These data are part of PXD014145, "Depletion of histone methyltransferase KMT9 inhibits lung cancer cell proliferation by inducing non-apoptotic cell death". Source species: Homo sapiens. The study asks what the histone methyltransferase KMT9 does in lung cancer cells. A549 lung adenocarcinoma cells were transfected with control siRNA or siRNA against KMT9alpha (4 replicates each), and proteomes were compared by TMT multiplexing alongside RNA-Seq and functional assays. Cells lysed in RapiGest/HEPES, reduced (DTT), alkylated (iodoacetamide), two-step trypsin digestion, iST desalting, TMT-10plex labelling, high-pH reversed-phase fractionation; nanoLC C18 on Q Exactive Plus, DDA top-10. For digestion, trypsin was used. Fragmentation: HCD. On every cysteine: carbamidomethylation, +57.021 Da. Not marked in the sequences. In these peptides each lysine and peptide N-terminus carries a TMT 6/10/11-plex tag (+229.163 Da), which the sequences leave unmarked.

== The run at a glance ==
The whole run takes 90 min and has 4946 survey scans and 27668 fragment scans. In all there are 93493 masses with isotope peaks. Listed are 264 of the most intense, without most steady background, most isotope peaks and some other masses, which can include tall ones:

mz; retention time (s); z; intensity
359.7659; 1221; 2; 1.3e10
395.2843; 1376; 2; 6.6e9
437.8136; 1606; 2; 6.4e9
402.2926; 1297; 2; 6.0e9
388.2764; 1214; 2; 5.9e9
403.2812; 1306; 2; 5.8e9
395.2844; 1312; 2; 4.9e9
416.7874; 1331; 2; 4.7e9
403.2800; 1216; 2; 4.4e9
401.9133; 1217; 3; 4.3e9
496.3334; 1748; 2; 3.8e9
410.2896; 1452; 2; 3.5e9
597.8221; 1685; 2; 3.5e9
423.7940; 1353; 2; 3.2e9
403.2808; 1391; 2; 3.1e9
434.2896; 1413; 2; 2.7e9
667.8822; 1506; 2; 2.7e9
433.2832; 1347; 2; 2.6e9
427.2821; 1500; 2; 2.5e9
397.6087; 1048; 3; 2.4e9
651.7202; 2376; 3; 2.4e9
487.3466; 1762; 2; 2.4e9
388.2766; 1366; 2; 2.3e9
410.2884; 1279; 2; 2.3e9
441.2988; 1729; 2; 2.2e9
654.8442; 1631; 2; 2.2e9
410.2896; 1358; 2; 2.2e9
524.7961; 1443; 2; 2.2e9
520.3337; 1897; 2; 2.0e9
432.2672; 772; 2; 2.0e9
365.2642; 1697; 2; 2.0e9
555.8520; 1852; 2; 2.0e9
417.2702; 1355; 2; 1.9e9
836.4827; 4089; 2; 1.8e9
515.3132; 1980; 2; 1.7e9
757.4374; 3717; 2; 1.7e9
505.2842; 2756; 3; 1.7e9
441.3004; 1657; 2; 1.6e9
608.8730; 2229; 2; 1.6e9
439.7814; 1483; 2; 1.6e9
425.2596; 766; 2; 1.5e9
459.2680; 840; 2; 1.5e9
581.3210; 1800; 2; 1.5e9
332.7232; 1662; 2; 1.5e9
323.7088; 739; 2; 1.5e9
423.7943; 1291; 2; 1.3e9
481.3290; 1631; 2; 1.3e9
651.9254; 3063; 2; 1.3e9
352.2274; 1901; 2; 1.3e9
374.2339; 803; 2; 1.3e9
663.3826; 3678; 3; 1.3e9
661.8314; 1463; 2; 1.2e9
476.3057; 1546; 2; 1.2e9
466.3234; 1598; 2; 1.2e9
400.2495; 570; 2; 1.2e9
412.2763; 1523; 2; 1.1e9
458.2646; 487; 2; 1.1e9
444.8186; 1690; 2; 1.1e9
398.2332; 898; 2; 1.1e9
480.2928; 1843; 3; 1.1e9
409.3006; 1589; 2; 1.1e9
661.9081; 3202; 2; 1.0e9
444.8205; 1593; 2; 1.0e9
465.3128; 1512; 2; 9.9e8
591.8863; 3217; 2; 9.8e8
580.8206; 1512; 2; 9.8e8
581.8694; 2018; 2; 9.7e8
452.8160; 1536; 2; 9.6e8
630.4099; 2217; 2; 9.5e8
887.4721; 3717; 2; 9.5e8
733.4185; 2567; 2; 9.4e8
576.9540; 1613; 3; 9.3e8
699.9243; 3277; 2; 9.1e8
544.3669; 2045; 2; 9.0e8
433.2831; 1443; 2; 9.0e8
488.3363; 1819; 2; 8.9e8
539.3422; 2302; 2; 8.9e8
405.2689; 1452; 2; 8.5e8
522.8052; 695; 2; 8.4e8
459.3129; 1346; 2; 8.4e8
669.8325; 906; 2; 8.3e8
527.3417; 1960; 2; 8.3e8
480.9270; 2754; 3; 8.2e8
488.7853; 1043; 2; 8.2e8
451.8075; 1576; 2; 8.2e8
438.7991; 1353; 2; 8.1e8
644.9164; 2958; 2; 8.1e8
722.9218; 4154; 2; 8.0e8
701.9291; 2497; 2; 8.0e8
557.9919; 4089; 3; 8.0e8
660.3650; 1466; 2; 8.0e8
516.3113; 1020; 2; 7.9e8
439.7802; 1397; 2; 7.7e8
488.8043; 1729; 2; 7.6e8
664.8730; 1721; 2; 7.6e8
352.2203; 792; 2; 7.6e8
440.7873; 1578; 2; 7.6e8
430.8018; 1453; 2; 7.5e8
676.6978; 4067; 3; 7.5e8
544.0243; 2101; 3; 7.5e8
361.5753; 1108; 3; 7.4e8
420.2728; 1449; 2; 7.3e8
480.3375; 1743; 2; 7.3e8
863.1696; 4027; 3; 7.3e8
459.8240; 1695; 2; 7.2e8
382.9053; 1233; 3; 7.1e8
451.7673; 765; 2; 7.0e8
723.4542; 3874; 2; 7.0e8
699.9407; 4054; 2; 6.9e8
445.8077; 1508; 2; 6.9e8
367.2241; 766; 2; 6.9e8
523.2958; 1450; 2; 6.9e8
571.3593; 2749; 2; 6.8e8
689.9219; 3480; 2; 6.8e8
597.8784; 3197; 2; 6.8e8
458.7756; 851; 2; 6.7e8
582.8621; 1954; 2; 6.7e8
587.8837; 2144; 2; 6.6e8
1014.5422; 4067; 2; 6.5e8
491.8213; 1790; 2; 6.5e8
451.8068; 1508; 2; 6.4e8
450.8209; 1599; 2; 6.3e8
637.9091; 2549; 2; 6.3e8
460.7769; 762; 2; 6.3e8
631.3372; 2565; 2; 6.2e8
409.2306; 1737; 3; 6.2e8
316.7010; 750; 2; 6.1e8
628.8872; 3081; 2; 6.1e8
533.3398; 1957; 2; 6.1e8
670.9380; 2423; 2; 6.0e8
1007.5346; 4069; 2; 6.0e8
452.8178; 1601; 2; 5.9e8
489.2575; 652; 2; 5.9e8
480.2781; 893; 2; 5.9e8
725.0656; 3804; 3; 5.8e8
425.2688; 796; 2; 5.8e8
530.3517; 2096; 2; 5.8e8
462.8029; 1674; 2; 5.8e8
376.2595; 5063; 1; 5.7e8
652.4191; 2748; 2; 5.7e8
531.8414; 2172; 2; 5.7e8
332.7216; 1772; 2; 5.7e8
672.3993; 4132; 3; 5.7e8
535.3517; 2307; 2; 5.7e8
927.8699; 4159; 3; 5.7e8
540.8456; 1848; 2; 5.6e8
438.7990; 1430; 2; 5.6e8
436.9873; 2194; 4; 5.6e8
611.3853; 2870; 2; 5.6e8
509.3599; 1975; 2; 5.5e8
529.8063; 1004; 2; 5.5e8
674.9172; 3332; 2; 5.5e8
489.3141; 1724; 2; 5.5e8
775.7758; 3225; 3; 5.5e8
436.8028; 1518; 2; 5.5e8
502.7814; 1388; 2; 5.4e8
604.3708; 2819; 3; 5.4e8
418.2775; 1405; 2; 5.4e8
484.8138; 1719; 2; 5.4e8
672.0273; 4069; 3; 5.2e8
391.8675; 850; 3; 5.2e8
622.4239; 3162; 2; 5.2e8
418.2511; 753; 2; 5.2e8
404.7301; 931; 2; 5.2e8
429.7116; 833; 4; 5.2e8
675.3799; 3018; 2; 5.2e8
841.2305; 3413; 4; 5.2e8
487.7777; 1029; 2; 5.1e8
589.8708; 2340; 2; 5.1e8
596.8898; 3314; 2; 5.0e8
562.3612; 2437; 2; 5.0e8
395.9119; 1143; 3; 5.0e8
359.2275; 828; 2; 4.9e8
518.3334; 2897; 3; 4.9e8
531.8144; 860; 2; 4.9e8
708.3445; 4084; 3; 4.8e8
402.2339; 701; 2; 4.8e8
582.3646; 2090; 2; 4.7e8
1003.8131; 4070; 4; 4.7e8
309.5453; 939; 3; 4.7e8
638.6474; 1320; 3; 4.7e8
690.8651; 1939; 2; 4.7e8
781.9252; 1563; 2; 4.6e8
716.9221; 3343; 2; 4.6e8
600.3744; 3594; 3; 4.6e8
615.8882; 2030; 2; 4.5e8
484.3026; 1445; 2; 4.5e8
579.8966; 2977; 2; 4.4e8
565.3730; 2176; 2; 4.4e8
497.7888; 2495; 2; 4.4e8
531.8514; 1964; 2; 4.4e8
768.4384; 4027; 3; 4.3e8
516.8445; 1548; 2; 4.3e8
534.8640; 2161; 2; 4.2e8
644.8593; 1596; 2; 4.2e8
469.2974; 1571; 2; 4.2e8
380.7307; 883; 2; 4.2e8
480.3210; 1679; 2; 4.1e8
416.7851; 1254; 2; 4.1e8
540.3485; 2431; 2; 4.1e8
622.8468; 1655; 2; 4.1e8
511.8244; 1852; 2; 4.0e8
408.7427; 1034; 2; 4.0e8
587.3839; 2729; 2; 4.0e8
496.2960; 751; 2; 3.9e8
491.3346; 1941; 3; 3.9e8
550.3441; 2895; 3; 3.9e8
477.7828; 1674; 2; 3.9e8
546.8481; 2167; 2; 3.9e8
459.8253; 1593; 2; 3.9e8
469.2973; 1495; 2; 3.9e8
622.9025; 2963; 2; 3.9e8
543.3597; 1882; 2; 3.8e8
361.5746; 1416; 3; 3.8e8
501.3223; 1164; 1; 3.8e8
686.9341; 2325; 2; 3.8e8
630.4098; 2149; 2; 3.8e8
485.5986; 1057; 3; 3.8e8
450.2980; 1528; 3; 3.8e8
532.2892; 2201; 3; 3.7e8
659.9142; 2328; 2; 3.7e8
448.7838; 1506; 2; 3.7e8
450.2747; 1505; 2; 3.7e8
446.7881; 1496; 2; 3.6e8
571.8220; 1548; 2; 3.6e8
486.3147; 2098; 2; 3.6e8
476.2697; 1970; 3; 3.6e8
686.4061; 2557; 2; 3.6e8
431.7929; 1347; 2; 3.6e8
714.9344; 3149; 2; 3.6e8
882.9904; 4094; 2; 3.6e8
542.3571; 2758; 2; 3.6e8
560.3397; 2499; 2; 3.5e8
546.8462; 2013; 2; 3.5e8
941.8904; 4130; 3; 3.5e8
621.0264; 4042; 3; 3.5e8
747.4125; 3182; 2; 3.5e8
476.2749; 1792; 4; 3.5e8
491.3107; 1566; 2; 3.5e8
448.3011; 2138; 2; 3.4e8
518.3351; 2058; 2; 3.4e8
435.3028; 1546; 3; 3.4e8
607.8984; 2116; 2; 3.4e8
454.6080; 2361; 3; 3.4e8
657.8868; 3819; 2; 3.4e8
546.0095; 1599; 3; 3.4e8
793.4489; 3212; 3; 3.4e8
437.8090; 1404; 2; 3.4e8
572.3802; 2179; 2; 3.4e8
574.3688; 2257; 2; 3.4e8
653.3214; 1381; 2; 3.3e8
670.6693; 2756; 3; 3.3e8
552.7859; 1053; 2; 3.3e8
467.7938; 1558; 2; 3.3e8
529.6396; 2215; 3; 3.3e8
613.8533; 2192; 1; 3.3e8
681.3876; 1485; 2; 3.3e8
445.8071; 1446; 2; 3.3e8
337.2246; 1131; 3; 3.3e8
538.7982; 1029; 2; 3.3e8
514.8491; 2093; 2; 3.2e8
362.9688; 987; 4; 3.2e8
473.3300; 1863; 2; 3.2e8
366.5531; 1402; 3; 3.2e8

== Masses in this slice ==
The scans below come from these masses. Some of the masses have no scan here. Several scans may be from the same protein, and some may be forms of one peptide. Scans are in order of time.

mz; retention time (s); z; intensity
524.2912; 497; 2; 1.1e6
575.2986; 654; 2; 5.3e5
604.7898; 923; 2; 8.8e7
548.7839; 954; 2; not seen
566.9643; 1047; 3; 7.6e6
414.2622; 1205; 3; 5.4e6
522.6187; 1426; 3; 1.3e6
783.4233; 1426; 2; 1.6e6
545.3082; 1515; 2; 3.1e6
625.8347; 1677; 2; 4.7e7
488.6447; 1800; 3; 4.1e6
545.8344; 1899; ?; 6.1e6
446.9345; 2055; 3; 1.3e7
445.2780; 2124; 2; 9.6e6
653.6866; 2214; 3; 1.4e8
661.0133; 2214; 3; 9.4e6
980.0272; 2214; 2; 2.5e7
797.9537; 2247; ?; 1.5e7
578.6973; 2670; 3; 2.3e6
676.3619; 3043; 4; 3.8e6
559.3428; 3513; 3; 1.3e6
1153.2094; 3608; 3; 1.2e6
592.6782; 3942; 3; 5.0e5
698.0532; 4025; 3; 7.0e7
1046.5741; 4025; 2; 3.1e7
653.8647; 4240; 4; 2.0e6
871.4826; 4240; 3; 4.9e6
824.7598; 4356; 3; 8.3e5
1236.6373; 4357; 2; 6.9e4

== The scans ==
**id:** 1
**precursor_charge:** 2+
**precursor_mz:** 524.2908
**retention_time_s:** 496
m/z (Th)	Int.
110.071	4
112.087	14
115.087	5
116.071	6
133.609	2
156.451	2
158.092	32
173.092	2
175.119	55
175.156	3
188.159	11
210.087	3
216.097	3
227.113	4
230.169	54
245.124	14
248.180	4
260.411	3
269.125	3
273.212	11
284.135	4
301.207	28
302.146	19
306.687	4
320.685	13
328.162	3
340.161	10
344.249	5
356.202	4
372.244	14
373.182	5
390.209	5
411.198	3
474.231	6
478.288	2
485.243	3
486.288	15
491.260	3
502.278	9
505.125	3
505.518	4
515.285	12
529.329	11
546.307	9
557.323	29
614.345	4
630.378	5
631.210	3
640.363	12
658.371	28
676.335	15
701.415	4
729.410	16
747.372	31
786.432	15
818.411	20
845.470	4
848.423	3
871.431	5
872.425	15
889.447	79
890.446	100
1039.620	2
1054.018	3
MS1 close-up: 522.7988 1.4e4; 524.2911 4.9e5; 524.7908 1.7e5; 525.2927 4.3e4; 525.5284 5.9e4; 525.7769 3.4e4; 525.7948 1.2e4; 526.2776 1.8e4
Interpretation: AAGGATAGSR, probability 99%
Protein: Phosphatidylinositol-3-phosphate phosphatase MTMR1 (MTMR1, Q13613)
Peak labels: R-NH3 immonium 112.087; y(1)-NH3 158.092; int. AT 173.092; y(1) 175.119; int. AGS 216.097; intact tag 230.169; y(2)-NH3 245.124; a(1) 273.212; b(1) 301.207; y(3)-NH3 302.146; a(2) 344.249; b(2) 372.244; y(4)-NH3 373.182; y(4) 390.209; y(5)-NH3 474.231; b(4) 486.288; y(5) 491.260; precursor-H2O++ 515.285; a(5) 529.329; b(5) 557.323; a(6) 630.378; b(6)-H2O 640.363; b(6) 658.371; y(8) 676.335; a(7) 701.415; b(7) 729.410; y(9) 747.372; b(8) 786.432

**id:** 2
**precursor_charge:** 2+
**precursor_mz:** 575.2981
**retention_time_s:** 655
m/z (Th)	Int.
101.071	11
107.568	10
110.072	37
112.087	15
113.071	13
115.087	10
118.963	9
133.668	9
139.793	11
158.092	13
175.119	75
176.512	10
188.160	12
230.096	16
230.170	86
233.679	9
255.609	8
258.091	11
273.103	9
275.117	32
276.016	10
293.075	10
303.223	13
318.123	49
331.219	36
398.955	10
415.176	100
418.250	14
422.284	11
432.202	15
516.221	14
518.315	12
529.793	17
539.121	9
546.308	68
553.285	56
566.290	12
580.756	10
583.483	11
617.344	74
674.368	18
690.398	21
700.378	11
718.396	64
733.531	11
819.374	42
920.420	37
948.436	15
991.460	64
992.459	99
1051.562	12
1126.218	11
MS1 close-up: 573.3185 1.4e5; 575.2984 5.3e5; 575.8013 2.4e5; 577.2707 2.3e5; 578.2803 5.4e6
Interpretation: TSQATPCR, probability 95%
Protein: Ubiquitin carboxyl-terminal hydrolase 54 (USP54, Q70EL1)
Peak labels: Q immonium 101.071; R-NH3 immonium 112.087; y(1)-NH3 158.092; y(1) 175.119; int. PC-CO 230.096; intact tag 230.170; int. PC 258.091; a(1) 303.223; y(2)-NH3 318.123; b(1) 331.219; y(3)-NH3 415.176; b(2) 418.250; y(3) 432.202; y(4)-NH3 516.221; a(3) 518.315; b(3) 546.308; precursor-H2O++ 566.290; b(4) 617.344; a(5) 690.398; b(5)-H2O 700.378; b(5) 718.396; y(7) 819.374

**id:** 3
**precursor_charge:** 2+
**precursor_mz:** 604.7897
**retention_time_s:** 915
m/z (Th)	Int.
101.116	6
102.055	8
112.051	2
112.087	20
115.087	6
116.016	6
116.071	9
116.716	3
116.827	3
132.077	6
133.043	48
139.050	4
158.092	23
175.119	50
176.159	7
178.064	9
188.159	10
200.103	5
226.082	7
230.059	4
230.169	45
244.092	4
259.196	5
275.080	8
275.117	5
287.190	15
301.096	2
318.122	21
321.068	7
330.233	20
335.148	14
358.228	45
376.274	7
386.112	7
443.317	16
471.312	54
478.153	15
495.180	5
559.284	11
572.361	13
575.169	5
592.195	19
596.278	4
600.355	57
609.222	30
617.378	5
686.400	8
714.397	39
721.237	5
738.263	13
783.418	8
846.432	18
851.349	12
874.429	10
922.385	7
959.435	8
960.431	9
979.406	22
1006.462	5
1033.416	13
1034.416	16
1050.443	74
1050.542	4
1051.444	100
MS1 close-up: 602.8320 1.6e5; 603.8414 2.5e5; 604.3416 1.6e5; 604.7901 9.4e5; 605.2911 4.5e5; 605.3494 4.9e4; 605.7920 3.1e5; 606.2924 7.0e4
Interpretation: GAIENCCR, probability 99%
Protein: Insulin-like growth factor 2 mRNA-binding protein 1 (IGF2BP1, Q9NZI8)
Peak labels: E immonium 102.055; R-NH3 immonium 112.087; C(cam) immonium 133.043; y(1)-NH3 158.092; y(1) 175.119; int. EN-H2O 226.082; intact tag 230.169; int. EN 244.092; a(1) 259.196; int. NC 275.080; b(1) 287.190; y(2)-NH3 318.122; int. CC 321.068; a(2) 330.233; y(2) 335.148; b(2) 358.228; a(3) 443.317; b(3) 471.312; y(3)-NH3 478.153; y(3) 495.180; a(4) 572.361; y(4)-NH3 592.195; precursor-NH3++ 596.278; b(4) 600.355; y(4) 609.222; a(5) 686.400; b(5) 714.397; y(5)-NH3 721.237; y(5) 738.263; a(6) 846.432; y(6) 851.349; b(6) 874.429; y(7) 922.385

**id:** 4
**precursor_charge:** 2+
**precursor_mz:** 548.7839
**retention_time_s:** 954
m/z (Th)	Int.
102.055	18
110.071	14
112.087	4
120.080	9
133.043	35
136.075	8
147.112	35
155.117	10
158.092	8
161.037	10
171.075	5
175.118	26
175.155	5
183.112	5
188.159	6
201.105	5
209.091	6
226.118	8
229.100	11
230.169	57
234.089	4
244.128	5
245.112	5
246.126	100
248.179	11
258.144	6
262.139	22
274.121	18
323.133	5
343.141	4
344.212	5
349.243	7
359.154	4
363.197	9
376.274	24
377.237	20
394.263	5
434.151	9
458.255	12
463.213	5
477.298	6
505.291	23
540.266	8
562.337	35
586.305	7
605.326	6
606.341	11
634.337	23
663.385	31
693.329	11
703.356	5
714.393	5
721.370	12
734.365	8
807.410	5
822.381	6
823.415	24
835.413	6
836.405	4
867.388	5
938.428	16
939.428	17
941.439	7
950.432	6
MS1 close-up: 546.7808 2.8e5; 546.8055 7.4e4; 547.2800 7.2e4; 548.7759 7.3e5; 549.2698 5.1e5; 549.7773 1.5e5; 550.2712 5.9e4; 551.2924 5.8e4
Interpretation: NNFESTR, probability 90%
Protein: Rho GTPase-activating protein 42 (ARHGAP42, A6NI28)
Peak labels: E immonium 102.055; R-NH3 immonium 112.087; F immonium 120.080; y(1)-NH3 158.092; y(1) 175.118; intact tag 230.169; b(1) 344.212; y(3) 363.197; b(2) 458.255; precursor-NH3++ 540.266; b(3) 605.326; b(4) 734.365

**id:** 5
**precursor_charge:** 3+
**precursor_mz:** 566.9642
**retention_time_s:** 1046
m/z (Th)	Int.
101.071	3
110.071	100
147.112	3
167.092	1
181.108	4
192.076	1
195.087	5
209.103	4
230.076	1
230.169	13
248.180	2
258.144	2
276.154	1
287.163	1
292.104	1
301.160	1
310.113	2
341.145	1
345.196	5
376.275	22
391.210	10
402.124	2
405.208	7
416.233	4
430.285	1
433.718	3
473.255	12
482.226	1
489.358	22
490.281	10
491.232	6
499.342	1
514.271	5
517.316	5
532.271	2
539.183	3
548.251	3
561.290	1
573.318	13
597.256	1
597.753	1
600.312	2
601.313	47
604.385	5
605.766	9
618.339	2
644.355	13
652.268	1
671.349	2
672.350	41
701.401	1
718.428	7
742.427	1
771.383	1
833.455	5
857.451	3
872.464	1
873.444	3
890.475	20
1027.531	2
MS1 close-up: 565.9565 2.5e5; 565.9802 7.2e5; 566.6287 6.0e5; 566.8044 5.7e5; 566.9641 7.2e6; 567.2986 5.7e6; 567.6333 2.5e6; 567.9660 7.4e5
Interpretation: DAGQAHGDNDIK, probability 99%
Protein: Tudor domain-containing protein 7 (TDRD7, Q8NHU6)
Peak labels: Q immonium 101.071; H immonium 110.071; int. HG-CO 167.092; int. AH-CO 181.108; int. HG 195.087; int. AH 209.103; int. DN 230.076; intact tag 230.169; int. HGD 310.113; b(1) 345.196; y(1) 376.275; int. GDND 402.124; b(6)++ 405.208; b(2) 416.233; b(7)++ 433.718; b(3) 473.255; b(8)-H2O++ 482.226; y(2) 489.358; b(8)++ 491.232; y(7)++ 514.271; b(9)++ 548.251; precursor-NH3+++ 561.290; a(4) 573.318; b(10)-NH3++ 597.256; b(10)-NH3++ M+1 597.753; b(4) 601.313; y(3) 604.385; b(10)++ 605.766; a(5) 644.355; b(5) 672.350; y(4)-NH3 701.401; y(4) 718.428; y(5) 833.455; y(6)-H2O 872.464; y(6)-NH3 873.444; y(6) 890.475; y(7) 1027.531

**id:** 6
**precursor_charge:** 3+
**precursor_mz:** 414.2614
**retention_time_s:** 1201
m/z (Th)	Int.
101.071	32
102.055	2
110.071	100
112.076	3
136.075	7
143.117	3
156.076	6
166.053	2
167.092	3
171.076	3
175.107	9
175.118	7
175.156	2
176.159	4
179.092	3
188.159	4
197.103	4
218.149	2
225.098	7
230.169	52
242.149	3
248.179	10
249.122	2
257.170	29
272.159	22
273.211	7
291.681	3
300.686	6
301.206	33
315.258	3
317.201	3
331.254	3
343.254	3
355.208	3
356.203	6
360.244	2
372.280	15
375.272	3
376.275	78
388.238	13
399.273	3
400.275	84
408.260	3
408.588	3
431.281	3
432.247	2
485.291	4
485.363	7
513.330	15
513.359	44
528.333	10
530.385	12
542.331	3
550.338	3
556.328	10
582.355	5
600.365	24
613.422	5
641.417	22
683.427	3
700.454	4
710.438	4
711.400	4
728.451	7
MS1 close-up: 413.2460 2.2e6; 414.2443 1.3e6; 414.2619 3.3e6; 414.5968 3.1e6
Interpretation: AVLQSHK, probability 90%
Protein: Tudor domain-containing protein 7 (TDRD7, Q8NHU6)
Peak labels: Q immonium 101.071; H immonium 110.071; int. SH-CO 197.103; int. SH 225.098; intact tag 230.169; int. LQ 242.149; y(2)++ 257.170; a(1) 273.211; y(3)-H2O++ 291.681; y(3)++ 300.686; b(1) 301.206; y(4)-NH3++ 356.203; a(2) 372.280; y(1) 376.275; b(2) 400.275; precursor-H2O+++ 408.260; precursor-NH3+++ 408.588; a(3) 485.363; y(2) 513.330; b(3) 513.359; y(3)-H2O 582.355; y(3) 600.365; a(4) 613.422; b(4) 641.417; a(5) 700.454; b(5)-H2O 710.438; y(4)-NH3 711.400; b(5) 728.451

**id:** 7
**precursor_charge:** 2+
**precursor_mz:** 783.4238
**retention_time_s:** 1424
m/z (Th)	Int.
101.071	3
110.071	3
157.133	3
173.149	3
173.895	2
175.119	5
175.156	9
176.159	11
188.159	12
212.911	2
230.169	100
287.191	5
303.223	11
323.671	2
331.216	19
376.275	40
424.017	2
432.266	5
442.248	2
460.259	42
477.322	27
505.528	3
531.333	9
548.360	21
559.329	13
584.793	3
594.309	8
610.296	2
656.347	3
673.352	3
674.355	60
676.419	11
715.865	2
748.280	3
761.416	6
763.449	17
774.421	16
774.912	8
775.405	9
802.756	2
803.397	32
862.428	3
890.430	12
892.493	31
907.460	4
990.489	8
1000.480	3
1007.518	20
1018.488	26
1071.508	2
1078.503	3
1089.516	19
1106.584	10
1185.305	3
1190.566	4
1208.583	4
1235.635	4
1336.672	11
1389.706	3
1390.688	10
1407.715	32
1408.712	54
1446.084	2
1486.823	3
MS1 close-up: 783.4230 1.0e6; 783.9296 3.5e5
Interpretation: TEVDESQATK, probability 99%
Protein: Disks large-associated protein 5 (DLGAP5, Q15398)
Peak labels: Q immonium 101.071; intact tag 230.169; a(1) 303.223; b(1) 331.216; y(1) 376.275; a(2) 432.266; b(2)-H2O 442.248; b(2) 460.259; y(2) 477.322; a(3) 531.333; y(3) 548.360; b(3) 559.329; b(4)-H2O 656.347; b(4) 674.355; y(4) 676.419; y(5) 763.449; precursor-H2O++ 774.421; precursor-NH3++ 774.912; a(5) 775.405; b(5) 803.397; a(6) 862.428; b(6) 890.430; y(6) 892.493; y(7)-NH3 990.489; b(7)-H2O 1000.480; y(7) 1007.518; b(7) 1018.488; b(8)-H2O 1071.508; b(8) 1089.516; y(8) 1106.584; b(9) 1190.566; y(9) 1235.635

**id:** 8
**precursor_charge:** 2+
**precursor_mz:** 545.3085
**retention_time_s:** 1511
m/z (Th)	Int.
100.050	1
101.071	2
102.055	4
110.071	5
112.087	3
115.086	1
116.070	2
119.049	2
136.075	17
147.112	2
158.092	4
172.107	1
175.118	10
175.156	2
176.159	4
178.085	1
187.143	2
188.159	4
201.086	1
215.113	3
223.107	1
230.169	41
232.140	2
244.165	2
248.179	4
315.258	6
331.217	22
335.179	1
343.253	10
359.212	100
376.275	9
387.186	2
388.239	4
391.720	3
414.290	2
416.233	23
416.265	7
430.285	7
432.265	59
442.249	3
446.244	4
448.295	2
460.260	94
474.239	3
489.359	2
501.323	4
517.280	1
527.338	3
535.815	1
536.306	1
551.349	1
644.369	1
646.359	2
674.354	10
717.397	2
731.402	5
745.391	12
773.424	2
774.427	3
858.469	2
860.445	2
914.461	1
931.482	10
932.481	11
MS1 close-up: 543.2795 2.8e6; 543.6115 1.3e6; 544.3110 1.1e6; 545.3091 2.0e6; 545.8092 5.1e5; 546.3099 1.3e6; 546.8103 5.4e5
Interpretation: ESVEAIGR, probability 98%
Protein: Ferry endosomal RAB5 effector complex subunit 3 (FERRY3, Q9NQ89)
Peak labels: E immonium 102.055; R-NH3 immonium 112.087; y(1)-NH3 158.092; y(1) 175.118; y(2)-NH3 215.113; intact tag 230.169; y(2) 232.140; a(1) 331.217; b(1) 359.212; int. SVEA 387.186; y(4) 416.265; b(2) 446.244; precursor-H2O++ 536.306; y(6) 644.369; a(4) 646.359; b(4) 674.354; a(5) 717.397; y(7) 731.402; b(5) 745.391; b(6) 858.469

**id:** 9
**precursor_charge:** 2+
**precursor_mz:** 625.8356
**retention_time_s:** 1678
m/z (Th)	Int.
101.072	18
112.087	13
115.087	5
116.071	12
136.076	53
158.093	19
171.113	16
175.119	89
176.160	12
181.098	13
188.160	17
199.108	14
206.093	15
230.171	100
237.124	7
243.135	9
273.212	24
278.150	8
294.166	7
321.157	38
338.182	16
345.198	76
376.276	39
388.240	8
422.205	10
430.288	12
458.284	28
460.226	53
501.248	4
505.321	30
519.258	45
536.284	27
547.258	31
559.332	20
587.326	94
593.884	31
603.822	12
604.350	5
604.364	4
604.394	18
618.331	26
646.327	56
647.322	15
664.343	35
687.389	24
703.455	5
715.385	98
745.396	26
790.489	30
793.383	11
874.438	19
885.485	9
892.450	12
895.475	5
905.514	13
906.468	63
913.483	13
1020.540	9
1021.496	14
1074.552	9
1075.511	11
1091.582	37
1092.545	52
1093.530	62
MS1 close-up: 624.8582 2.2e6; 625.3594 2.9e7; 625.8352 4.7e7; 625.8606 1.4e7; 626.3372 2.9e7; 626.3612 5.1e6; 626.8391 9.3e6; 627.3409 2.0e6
Interpretation: DLEQPTYR, probability 99%
Protein: Tight junction protein 1 (TJP1, Q07157)
Peak labels: Q immonium 101.072; R-NH3 immonium 112.087; Y immonium 136.076; y(1)-NH3 158.093; int. PT-CO 171.113; y(1) 175.119; int. PT-H2O 181.098; int. PT 199.108; intact tag 230.171; int. LE 243.135; y(2)-NH3 321.157; y(2) 338.182; b(1) 345.198; y(3)-NH3 422.205; a(2) 430.288; b(2) 458.284; y(4)-NH3 519.258; y(4) 536.284; a(3) 559.332; b(3) 587.326; y(5)-H2O 646.327; y(5)-NH3 647.322; y(5) 664.343; a(4) 687.389; b(4) 715.385; y(6) 793.383; a(6) 885.485; b(6)-H2O 895.475; y(7) 906.468; b(6) 913.483
Probable co-eluting peptide: DDSVVEK/2 at m/z 625.36, with y(1) 376.276; b(2) 460.226; y(2) 505.321; b(3) 547.258; y(4) 703.455; b(5) 745.396; y(5) 790.489; b(6) 874.438; y(6) 905.514

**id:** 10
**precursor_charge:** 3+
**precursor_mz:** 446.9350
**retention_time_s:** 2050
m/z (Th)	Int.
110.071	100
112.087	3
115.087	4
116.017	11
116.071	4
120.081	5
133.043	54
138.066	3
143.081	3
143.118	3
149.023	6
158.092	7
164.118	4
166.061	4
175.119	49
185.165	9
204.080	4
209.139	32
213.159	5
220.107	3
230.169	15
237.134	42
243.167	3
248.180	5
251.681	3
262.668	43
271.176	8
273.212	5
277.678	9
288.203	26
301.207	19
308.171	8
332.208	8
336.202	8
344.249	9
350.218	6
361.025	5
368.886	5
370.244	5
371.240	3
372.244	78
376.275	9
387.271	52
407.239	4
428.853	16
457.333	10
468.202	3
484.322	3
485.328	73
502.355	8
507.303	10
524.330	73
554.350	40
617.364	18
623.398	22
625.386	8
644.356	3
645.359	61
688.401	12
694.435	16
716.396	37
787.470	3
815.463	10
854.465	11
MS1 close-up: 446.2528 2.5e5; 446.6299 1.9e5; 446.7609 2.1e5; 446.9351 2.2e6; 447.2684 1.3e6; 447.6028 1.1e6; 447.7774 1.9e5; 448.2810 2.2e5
Interpretation: AALCAVHVIR, probability 99%
Protein: AP-1 complex subunit gamma-1 (AP1G1, O43747)
Peak labels: H immonium 110.071; R-NH3 immonium 112.087; C(cam) immonium 133.043; y(1)-NH3 158.092; y(1) 175.119; int. VI-CO 185.165; int. VH-CO 209.139; int. VI 213.159; intact tag 230.169; int. VH 237.134; y(4)++ 262.668; y(2)-NH3 271.176; a(1) 273.212; y(2) 288.203; b(1) 301.207; int. AVH 308.171; int. VHV 336.202; a(2) 344.249; int. HVI 350.218; y(3)-NH3 370.244; b(2) 372.244; y(3) 387.271; int. AVHV 407.239; a(3) 457.333; int. CAVH 468.202; b(3) 485.328; y(4)-NH3 507.303; y(4) 524.330; a(4) 617.364; y(5) 623.398; b(4) 645.359; a(5) 688.401; y(6) 694.435; b(5) 716.396; a(6) 787.470; b(6) 815.463; y(7) 854.465

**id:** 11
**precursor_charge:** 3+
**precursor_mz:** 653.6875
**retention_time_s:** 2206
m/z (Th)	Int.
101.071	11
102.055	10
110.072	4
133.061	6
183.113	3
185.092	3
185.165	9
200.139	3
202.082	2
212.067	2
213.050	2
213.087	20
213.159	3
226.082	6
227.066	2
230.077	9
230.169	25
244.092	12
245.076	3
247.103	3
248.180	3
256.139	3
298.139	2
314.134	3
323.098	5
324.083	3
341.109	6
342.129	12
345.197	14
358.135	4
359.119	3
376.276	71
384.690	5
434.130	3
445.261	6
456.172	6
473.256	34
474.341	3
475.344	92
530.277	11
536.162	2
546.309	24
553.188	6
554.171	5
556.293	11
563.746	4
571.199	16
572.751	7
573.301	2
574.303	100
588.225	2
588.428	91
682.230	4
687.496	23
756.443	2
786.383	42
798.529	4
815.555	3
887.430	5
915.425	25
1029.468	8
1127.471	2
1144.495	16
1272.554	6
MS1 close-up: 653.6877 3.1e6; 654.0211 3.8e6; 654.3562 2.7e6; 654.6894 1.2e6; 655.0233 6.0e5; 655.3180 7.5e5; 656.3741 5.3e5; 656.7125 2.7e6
Interpretation: DQTPDENDQVIVK, probability 99%
Protein: Insulin-like growth factor 2 mRNA-binding protein 1 (IGF2BP1, Q9NZI8)
Peak labels: Q immonium 101.071; E immonium 102.055; int. PD-CO 185.092; int. VI-CO 185.165; int. ND-CO 202.082; int. PD 213.087; int. VI 213.159; int. EN-H2O 226.082; int. DE-H2O 227.066; int. ND 230.077; intact tag 230.169; int. EN 244.092; int. DE 245.076; int. TPD 314.134; int. DEN-H2O 341.109; int. PDE 342.129; b(1) 345.197; int. NDQ 358.135; int. DEN 359.119; y(1) 376.276; a(2) 445.261; int. PDEN 456.172; b(2) 473.256; y(2) 475.344; a(3) 546.309; b(3)-H2O 556.293; int. PDEND 571.199; b(3) 574.303; y(3) 588.428; y(4) 687.496; b(5) 786.383; y(5)-NH3 798.529; y(5) 815.555; a(6) 887.430; b(6) 915.425; b(7) 1029.468; b(8)-NH3 1127.471; b(8) 1144.495; b(9) 1272.554

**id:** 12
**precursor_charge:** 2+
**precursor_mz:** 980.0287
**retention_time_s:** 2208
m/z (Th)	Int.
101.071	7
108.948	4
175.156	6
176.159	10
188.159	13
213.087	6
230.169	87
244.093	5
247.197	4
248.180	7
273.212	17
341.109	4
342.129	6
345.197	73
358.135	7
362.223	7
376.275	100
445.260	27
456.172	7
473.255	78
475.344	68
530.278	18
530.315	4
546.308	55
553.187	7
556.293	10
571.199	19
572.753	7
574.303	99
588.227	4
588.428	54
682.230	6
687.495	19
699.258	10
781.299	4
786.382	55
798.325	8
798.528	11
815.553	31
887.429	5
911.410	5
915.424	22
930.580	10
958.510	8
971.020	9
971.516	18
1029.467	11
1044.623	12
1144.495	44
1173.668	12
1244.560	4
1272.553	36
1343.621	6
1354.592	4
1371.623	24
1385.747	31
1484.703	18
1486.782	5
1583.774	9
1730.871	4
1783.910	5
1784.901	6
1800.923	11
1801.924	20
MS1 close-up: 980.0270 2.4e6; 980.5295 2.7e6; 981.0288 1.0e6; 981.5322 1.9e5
Same neutral mass as scan 11, at another charge and at about the same time. Shared peaks include scan 11's b(7), b(8), b(9), y(1), y(2), y(3), y(4) and y(5).
Interpretation: DQTPDENDQVIVK, probability 99%
Protein: Insulin-like growth factor 2 mRNA-binding protein 1 (IGF2BP1, Q9NZI8)
Peak labels: Q immonium 101.071; int. PD 213.087; intact tag 230.169; int. EN 244.093; int. PDE 342.129; b(1) 345.197; int. NDQ 358.135; y(1) 376.275; a(2) 445.260; int. PDEN 456.172; b(2) 473.255; y(2) 475.344; a(3) 546.308; b(3)-H2O 556.293; int. PDEND 571.199; b(3) 574.303; y(3) 588.428; y(4) 687.495; int. PDENDQ 699.258; b(5) 786.382; y(5)-NH3 798.528; y(5) 815.553; a(6) 887.429; b(6) 915.424; y(6) 930.580; precursor-H2O++ 971.020; precursor-NH3++ 971.516; b(7) 1029.467; y(7) 1044.623; b(8) 1144.495; y(8) 1173.668; a(9) 1244.560; b(9) 1272.553; a(10) 1343.621; b(10)-NH3 1354.592; b(10) 1371.623; y(10) 1385.747; b(11) 1484.703; y(11) 1486.782; b(12) 1583.774

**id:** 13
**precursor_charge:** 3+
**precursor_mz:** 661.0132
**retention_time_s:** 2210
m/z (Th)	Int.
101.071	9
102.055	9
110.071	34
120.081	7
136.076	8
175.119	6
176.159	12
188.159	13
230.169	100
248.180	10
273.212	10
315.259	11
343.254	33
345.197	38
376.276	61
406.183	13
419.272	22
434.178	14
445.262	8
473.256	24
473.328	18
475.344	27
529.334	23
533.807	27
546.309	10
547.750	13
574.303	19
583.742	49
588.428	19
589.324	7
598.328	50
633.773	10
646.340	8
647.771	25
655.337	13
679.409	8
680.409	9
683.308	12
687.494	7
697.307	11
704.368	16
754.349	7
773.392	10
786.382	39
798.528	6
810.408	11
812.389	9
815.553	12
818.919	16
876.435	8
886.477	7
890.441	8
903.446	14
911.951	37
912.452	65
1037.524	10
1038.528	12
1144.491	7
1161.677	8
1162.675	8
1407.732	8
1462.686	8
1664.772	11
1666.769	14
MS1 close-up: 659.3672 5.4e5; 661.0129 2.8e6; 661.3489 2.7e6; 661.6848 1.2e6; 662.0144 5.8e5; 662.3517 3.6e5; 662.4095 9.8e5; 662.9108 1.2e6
Interpretation: unassigned

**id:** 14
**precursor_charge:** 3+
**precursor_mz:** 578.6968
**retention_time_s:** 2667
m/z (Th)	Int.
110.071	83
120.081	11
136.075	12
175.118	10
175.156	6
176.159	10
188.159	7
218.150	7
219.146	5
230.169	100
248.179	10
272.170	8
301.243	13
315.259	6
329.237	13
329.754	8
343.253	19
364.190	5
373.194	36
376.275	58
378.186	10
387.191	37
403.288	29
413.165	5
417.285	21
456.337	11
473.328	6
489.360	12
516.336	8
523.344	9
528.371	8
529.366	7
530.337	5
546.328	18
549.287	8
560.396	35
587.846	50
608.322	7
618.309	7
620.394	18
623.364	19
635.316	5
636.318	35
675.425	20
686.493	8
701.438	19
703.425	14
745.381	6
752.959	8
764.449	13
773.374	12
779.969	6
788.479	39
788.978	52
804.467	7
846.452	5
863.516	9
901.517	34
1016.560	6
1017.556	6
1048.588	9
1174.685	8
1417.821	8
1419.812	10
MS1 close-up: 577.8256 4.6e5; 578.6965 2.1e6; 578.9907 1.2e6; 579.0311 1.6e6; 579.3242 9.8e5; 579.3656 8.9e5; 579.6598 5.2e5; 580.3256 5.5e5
Interpretation: VKFPEDALK, probability 99%
Protein: Tudor domain-containing protein 7 (TDRD7, Q8NHU6)
Peak labels: F immonium 120.081; intact tag 230.169; a(1) 301.243; b(1) 329.237; y(1) 376.275; int. PEDA 413.165; b(3)++ 417.285; y(2) 489.360; b(5)++ 530.337; y(3) 560.396; b(6)++ 587.846; b(7)++ 623.364; y(4) 675.425; b(2) 686.493; y(8)++ 703.425; y(5) 804.467; y(6) 901.517; y(7) 1048.588; b(6) 1174.685

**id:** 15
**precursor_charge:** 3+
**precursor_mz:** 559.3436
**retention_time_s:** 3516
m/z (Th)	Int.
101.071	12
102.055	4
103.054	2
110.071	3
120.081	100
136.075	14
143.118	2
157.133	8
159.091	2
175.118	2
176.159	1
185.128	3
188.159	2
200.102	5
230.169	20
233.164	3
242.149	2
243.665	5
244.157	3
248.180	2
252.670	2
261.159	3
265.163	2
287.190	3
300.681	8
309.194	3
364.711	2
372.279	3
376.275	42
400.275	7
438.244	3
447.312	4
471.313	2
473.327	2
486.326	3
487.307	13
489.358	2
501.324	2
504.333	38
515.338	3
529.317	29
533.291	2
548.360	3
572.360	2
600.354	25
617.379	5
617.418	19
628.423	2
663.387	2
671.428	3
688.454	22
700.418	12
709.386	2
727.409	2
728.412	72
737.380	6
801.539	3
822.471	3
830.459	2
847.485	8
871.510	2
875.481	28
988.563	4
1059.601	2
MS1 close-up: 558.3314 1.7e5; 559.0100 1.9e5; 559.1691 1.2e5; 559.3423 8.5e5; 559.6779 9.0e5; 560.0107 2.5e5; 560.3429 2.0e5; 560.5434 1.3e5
Interpretation: GIEAQFLALQK, probability 99%
Protein: E3 ubiquitin-protein ligase SMURF1 (SMURF1, Q9HCE7) (or a close relative)
Peak labels: Q immonium 101.071; E immonium 102.055; F immonium 120.081; int. LA-CO 157.133; int. LA 185.128; int. AQ 200.102; intact tag 230.169; int. FL-CO 233.164; int. LQ 242.149; y(2)-NH3++ 244.157; y(2)++ 252.670; int. FL 261.159; b(1) 287.190; a(2) 372.279; y(1) 376.275; b(2) 400.275; y(2)-H2O 486.326; y(2)-NH3 487.307; a(3) 501.324; y(2) 504.333; b(3) 529.317; a(4) 572.360; b(4) 600.354; y(3) 617.418; y(4)-NH3 671.428; y(4) 688.454; a(5) 700.418; b(5) 728.412; y(5) 801.539; a(6) 847.485; b(6) 875.481; b(7) 988.563; b(8) 1059.601

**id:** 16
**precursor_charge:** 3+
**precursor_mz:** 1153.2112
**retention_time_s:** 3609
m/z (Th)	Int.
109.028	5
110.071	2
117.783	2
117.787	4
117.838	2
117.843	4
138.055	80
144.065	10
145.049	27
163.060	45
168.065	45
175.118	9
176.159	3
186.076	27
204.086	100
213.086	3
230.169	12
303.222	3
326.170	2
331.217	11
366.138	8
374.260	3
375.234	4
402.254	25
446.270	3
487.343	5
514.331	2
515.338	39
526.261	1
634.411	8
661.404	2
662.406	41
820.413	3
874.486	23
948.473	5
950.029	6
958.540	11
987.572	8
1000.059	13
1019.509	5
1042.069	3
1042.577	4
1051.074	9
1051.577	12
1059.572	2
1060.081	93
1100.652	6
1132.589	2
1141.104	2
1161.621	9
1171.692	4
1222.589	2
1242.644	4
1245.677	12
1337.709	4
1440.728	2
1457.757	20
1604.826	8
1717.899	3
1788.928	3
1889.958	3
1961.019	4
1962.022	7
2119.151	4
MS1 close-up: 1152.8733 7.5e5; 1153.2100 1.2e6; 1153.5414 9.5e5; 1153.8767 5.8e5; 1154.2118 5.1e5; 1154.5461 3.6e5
Interpretation: TALFPDLLAQGN(+1540.53)ASLR via the M+1 peak, probability 90%
Protein: CD276 antigen (CD276, Q5ZPR3)
Peak labels: ox HexNAc fragment 138.055; ox HexNAc fragment 144.065; ox HexNAc-2H2O 168.065; y(1) 175.118; ox HexNAc-H2O 186.076; ox HexNAc 204.086; int. PD 213.086; intact tag 230.169; a(1) 303.222; int. PDL 326.170; b(1) 331.217; ox HexHexNAc 366.138; a(2) 374.260; y(3) 375.234; b(2) 402.254; y(4) 446.270; a(3) 487.343; b(3) 515.338; a(4) 634.411; b(4) 662.406; b(6) 874.486; Y0++ 958.540; b(7) 987.572; Y1++ 1060.081; b(8) 1100.652; Y2++ 1161.621; b(9) 1171.692; Y3++ 1242.644; Y1 2119.151

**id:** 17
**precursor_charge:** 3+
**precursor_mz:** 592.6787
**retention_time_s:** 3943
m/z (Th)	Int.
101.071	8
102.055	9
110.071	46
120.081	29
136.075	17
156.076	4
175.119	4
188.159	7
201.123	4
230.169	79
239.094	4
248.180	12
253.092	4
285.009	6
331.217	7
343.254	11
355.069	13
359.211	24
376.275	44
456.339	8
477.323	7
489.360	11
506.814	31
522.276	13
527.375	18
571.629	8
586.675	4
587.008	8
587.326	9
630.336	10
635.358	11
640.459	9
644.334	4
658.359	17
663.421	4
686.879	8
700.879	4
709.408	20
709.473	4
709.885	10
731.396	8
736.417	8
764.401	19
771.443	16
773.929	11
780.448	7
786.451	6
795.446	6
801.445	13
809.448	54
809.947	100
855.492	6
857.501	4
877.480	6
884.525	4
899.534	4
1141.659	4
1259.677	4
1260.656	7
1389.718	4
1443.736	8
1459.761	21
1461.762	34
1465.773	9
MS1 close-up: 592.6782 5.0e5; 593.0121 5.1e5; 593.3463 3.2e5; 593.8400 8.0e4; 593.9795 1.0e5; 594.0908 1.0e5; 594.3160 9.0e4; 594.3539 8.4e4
Interpretation: no confident match

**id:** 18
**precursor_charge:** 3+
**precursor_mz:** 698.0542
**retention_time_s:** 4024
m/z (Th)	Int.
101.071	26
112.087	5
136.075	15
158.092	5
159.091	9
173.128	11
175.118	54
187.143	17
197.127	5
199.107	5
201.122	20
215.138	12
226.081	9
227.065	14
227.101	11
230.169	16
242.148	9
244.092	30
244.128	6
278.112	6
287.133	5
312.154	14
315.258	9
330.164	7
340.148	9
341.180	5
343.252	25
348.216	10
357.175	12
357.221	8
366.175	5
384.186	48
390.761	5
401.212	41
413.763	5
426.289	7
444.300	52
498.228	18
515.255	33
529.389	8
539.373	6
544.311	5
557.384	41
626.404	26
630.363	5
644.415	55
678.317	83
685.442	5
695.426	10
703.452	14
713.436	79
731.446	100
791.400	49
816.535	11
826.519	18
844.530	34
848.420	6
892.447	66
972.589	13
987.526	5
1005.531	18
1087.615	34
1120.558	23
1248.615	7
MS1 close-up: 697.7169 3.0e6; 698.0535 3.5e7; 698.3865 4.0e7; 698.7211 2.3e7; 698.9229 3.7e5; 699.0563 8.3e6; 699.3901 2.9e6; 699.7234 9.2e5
Interpretation: ITISSLQDLTLYNPER, probability 99%
Protein: Insulin-like growth factor 2 mRNA-binding protein 1 (IGF2BP1, Q9NZI8)
Peak labels: Q immonium 101.071; R-NH3 immonium 112.087; Y immonium 136.075; y(1)-NH3 158.092; int. IS-CO 173.128; y(1) 175.118; int. TI-CO 187.143; int. TI-H2O 197.127; int. PE-CO 199.107; int. IS 201.122; int. TI 215.138; int. PE 227.101; intact tag 230.169; int. LQ 242.148; int. QD 244.092; int. YN 278.112; y(2)-NH3 287.133; int. DLT-H2O 312.154; a(1) 315.258; int. DLT 330.164; b(1) 343.252; int. LQD 357.175; y(3)-NH3 384.186; y(3) 401.212; b(2)-H2O 426.289; b(2) 444.300; y(4)-NH3 498.228; y(4) 515.255; a(3) 529.389; b(3)-H2O 539.373; b(3) 557.384; b(4)-H2O 626.404; b(4) 644.415; y(5) 678.317; a(5) 703.452; b(5)-H2O 713.436; b(5) 731.446; y(6) 791.400; a(6) 816.535; b(6)-H2O 826.519; b(6) 844.530; y(7) 892.447; b(7) 972.589; y(8)-H2O 987.526; y(8) 1005.531; b(8) 1087.615; y(9) 1120.558; y(10) 1248.615

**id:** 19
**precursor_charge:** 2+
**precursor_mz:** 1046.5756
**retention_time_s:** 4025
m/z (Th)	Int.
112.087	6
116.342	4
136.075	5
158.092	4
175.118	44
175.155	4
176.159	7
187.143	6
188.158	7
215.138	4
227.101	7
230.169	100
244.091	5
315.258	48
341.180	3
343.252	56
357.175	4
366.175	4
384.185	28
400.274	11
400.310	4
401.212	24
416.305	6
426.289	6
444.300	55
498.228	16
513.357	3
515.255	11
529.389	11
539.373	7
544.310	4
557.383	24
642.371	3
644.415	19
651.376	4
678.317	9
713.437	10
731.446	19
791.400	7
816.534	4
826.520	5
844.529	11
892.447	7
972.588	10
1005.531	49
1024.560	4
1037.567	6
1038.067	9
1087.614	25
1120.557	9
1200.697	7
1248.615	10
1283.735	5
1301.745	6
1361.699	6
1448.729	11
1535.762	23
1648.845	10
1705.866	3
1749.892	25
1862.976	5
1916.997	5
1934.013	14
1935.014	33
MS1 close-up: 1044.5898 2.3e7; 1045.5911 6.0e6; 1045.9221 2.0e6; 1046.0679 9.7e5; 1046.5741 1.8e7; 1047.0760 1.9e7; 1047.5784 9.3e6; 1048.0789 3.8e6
The same neutral mass as scan 18, at another charge and at about the same time. Recurring here: that scan's y(3), y(4), y(5), y(6), y(7), y(8), y(9) and y(10).
Interpretation: ITISSLQDLTLYNPER, probability 99%
Protein: Insulin-like growth factor 2 mRNA-binding protein 1 (IGF2BP1, Q9NZI8)
Peak labels: R-NH3 immonium 112.087; Y immonium 136.075; y(1)-NH3 158.092; y(1) 175.118; int. TI-CO 187.143; int. TI 215.138; int. PE 227.101; intact tag 230.169; int. QD 244.091; a(1) 315.258; b(1) 343.252; int. LQD 357.175; y(3)-NH3 384.185; y(3) 401.212; a(2) 416.305; b(2)-H2O 426.289; b(2) 444.300; y(4)-NH3 498.228; y(4) 515.255; a(3) 529.389; b(3)-H2O 539.373; b(3) 557.383; b(4) 644.415; y(5) 678.317; b(5)-H2O 713.437; b(5) 731.446; y(6) 791.400; a(6) 816.534; b(6)-H2O 826.520; b(6) 844.529; y(7) 892.447; b(7) 972.588; y(8) 1005.531; precursor-H2O++ 1037.567; precursor-NH3++ 1038.067; b(8) 1087.614; y(9) 1120.557; b(9) 1200.697; y(10) 1248.615; b(10)-H2O 1283.735; b(10) 1301.745; y(11) 1361.699; y(12) 1448.729; y(13) 1535.762; y(14) 1648.845; y(15) 1749.892

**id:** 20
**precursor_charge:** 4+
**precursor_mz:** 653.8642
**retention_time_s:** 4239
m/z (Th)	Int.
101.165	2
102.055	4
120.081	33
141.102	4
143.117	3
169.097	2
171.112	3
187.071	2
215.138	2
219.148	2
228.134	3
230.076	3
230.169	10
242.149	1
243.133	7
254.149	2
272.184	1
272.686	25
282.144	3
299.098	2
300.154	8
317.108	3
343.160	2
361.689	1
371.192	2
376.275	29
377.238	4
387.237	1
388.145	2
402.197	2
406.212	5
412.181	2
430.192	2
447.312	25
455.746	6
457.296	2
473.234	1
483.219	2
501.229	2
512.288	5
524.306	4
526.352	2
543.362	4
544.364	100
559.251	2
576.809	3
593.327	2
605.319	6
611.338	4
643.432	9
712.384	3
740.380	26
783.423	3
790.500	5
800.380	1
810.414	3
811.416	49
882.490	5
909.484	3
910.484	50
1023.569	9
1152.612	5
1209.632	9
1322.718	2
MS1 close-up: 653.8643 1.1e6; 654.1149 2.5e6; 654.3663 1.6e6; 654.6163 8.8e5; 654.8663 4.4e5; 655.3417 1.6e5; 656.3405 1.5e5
Interpretation: FFSEAVIEGLASDGGLFVPAK, probability 99%
Protein: Threonine synthase-like 1 (THNSL1, Q8IYQ7)
Peak labels: E immonium 102.055; F immonium 120.081; int. PA-CO 141.102; int. AV-CO 143.117; int. PA 169.097; int. AV 171.112; int. EG 187.071; int. IE-CO 215.138; int. GGL 228.134; int. DGG 230.076; intact tag 230.169; int. GLA 242.149; int. IE 243.133; y(3)++ 272.686; int. EAV-H2O 282.144; int. EAV 300.154; int. SDGG 317.108; int. DGGL 343.160; int. EGLA 371.192; y(1) 376.275; b(1) 377.238; y(5)-NH3++ 387.237; y(2) 447.312; b(2) 524.306; y(3)-H2O 526.352; y(3) 544.364; b(3)-H2O 593.327; b(3) 611.338; y(4) 643.432; a(4) 712.384; b(4) 740.380; a(5) 783.423; y(5) 790.500; b(5) 811.416; a(6) 882.490; b(6) 910.484; b(7) 1023.569; b(8) 1152.612; b(9) 1209.632; b(10) 1322.718

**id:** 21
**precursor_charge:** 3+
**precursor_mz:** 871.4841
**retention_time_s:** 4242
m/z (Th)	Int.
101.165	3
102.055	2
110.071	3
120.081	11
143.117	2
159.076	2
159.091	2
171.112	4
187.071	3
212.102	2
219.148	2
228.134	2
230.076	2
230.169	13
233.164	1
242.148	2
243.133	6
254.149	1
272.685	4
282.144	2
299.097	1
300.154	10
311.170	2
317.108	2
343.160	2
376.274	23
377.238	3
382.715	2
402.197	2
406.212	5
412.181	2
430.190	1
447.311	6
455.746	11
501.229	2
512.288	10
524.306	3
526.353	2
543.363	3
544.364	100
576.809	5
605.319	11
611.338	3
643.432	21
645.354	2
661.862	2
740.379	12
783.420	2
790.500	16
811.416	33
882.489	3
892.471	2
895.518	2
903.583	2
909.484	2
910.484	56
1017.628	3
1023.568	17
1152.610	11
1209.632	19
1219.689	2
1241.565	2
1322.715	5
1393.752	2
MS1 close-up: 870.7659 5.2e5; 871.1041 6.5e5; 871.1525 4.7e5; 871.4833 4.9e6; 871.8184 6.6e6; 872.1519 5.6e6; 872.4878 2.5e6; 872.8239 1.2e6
Same neutral mass as scan 20, at another charge and at about the same time. Shared peaks include scan 20's b(9), b(10), y(1), y(2), y(3), y(3)++, y(4) and y(5).
Interpretation: FFSEAVIEGLASDGGLFVPAK, probability 99%
Protein: Threonine synthase-like 1 (THNSL1, Q8IYQ7)
Peak labels: E immonium 102.055; F immonium 120.081; int. AV-CO 143.117; int. AS 159.076; int. AV 171.112; int. EG 187.071; int. GGL 228.134; int. DGG 230.076; intact tag 230.169; int. GLA 242.148; int. IE 243.133; y(3)++ 272.685; int. EAV-H2O 282.144; int. EAV 300.154; int. SDGG 317.108; int. DGGL 343.160; y(1) 376.274; b(1) 377.238; y(2) 447.311; b(2) 524.306; y(3)-H2O 526.353; y(3) 544.364; b(3) 611.338; y(4) 643.432; b(4) 740.379; a(5) 783.420; y(5) 790.500; b(5) 811.416; a(6) 882.489; b(6)-H2O 892.471; y(6) 903.583; b(6) 910.484; y(8) 1017.628; b(7) 1023.568; b(8) 1152.610; b(9) 1209.632; y(10) 1219.689; b(10) 1322.715; b(11) 1393.752

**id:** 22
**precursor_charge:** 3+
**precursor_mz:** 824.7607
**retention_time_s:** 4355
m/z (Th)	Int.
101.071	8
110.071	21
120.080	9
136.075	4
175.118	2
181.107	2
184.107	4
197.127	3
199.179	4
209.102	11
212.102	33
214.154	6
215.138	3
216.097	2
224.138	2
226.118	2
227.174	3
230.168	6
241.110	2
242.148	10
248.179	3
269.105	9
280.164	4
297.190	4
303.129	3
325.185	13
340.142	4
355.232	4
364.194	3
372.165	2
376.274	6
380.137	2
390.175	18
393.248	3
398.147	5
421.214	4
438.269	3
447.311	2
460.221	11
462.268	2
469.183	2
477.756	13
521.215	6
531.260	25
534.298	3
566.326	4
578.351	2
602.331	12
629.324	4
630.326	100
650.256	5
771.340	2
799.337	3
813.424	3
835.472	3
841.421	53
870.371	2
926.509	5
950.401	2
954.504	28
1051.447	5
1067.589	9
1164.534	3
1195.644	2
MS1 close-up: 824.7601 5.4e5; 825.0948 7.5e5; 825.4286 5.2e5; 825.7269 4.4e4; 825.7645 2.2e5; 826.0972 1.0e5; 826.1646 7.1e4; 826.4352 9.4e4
Interpretation: DDAVPNLIQLITNSVEMHAY, probability 99%
Protein: AP-1 complex subunit gamma-1 (AP1G1, O43747)
Peak labels: Q immonium 101.071; H immonium 110.071; Y immonium 136.075; int. HA-CO 181.107; int. PN-CO 184.107; int. VP 197.127; int. LI-CO 199.179; int. HA 209.102; int. PN 212.102; int. IQ-CO 214.154; int. IT 215.138; int. TN 216.097; int. LI 227.174; intact tag 230.168; int. MH-CO 241.110; int. IQ 242.148; int. MH 269.105; int. TNS 303.129; int. PNL 325.185; int. MHA 340.142; int. LIQ 355.232; y(3)-H2O 372.165; int. EMH-H2O 380.137; y(3) 390.175; int. EMH 398.147; int. PNLI 438.269; b(2) 460.221; int. EMHA 469.183; y(4) 521.215; b(3) 531.260; int. PNLIQ 566.326; a(4) 602.331; b(4) 630.326; y(5) 650.256; a(6) 813.424; b(6) 841.421; a(7) 926.509; y(8) 950.401; b(7) 954.504; y(9) 1051.447; b(8) 1067.589; y(10) 1164.534; b(9) 1195.644

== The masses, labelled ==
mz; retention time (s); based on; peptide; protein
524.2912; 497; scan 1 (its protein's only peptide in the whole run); AAGGATAGSR; MTMR1 (rests on one peptide)
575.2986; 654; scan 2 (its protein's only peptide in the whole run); TSQATPCR; USP54 (rests on one peptide)
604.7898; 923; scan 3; GAIENCCR; IGF2BP1
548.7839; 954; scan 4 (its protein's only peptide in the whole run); NNFESTR; ARHGAP42 (rests on one peptide)
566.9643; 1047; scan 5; DAGQAHGDNDIK; TDRD7
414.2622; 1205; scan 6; AVLQSHK; TDRD7
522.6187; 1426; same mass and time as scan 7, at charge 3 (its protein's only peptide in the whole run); TEVDESQATK; DLGAP5 (rests on one peptide)
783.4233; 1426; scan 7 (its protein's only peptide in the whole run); TEVDESQATK; DLGAP5 (rests on one peptide)
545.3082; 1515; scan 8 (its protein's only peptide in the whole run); ESVEAIGR; FERRY3 (rests on one peptide)
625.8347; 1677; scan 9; DLEQPTYR; TJP1
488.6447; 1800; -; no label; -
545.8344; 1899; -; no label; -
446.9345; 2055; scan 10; AALCAVHVIR; AP1G1
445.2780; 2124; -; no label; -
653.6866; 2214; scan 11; DQTPDENDQVIVK; IGF2BP1
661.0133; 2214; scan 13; no label; -
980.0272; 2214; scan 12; DQTPDENDQVIVK; IGF2BP1
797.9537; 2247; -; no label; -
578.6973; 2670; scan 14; VKFPEDALK; TDRD7
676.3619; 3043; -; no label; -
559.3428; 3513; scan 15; GIEAQFLALQK; SMURF1 (or a close relative)
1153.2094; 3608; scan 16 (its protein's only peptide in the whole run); TALFPDLLAQGN(+1540.53)ASLR via the M+1 peak; CD276 (rests on one peptide)
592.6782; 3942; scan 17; no label; -
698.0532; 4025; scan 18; ITISSLQDLTLYNPER; IGF2BP1
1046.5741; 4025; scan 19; ITISSLQDLTLYNPER; IGF2BP1
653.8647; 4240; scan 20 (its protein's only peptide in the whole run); FFSEAVIEGLASDGGLFVPAK; THNSL1 (rests on one peptide)
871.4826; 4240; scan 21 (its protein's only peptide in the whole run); FFSEAVIEGLASDGGLFVPAK; THNSL1 (rests on one peptide)
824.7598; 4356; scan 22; DDAVPNLIQLITNSVEMHAY; AP1G1
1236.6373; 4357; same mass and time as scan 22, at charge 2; DDAVPNLIQLITNSVEMHAY; AP1G1

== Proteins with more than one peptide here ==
- Scans 3, 11, 12, 18 and 19: 3 peptides of Insulin-like growth factor 2 mRNA-binding protein 1 (IGF2BP1, Q9NZI8). These scans cover residues 310-325, 331-338 and 526-538 of its 577 residues.
- Scans 5, 6 and 14: 3 peptides of Tudor domain-containing protein 7 (TDRD7, Q8NHU6). These scans cover residues 13-19, 371-379 and 416-427 of its 1098 residues.
- Scans 10 and 22: 2 peptides of AP-1 complex subunit gamma-1 (AP1G1, O43747). These scans cover residues 157-166 and 435-454 of its 822 residues.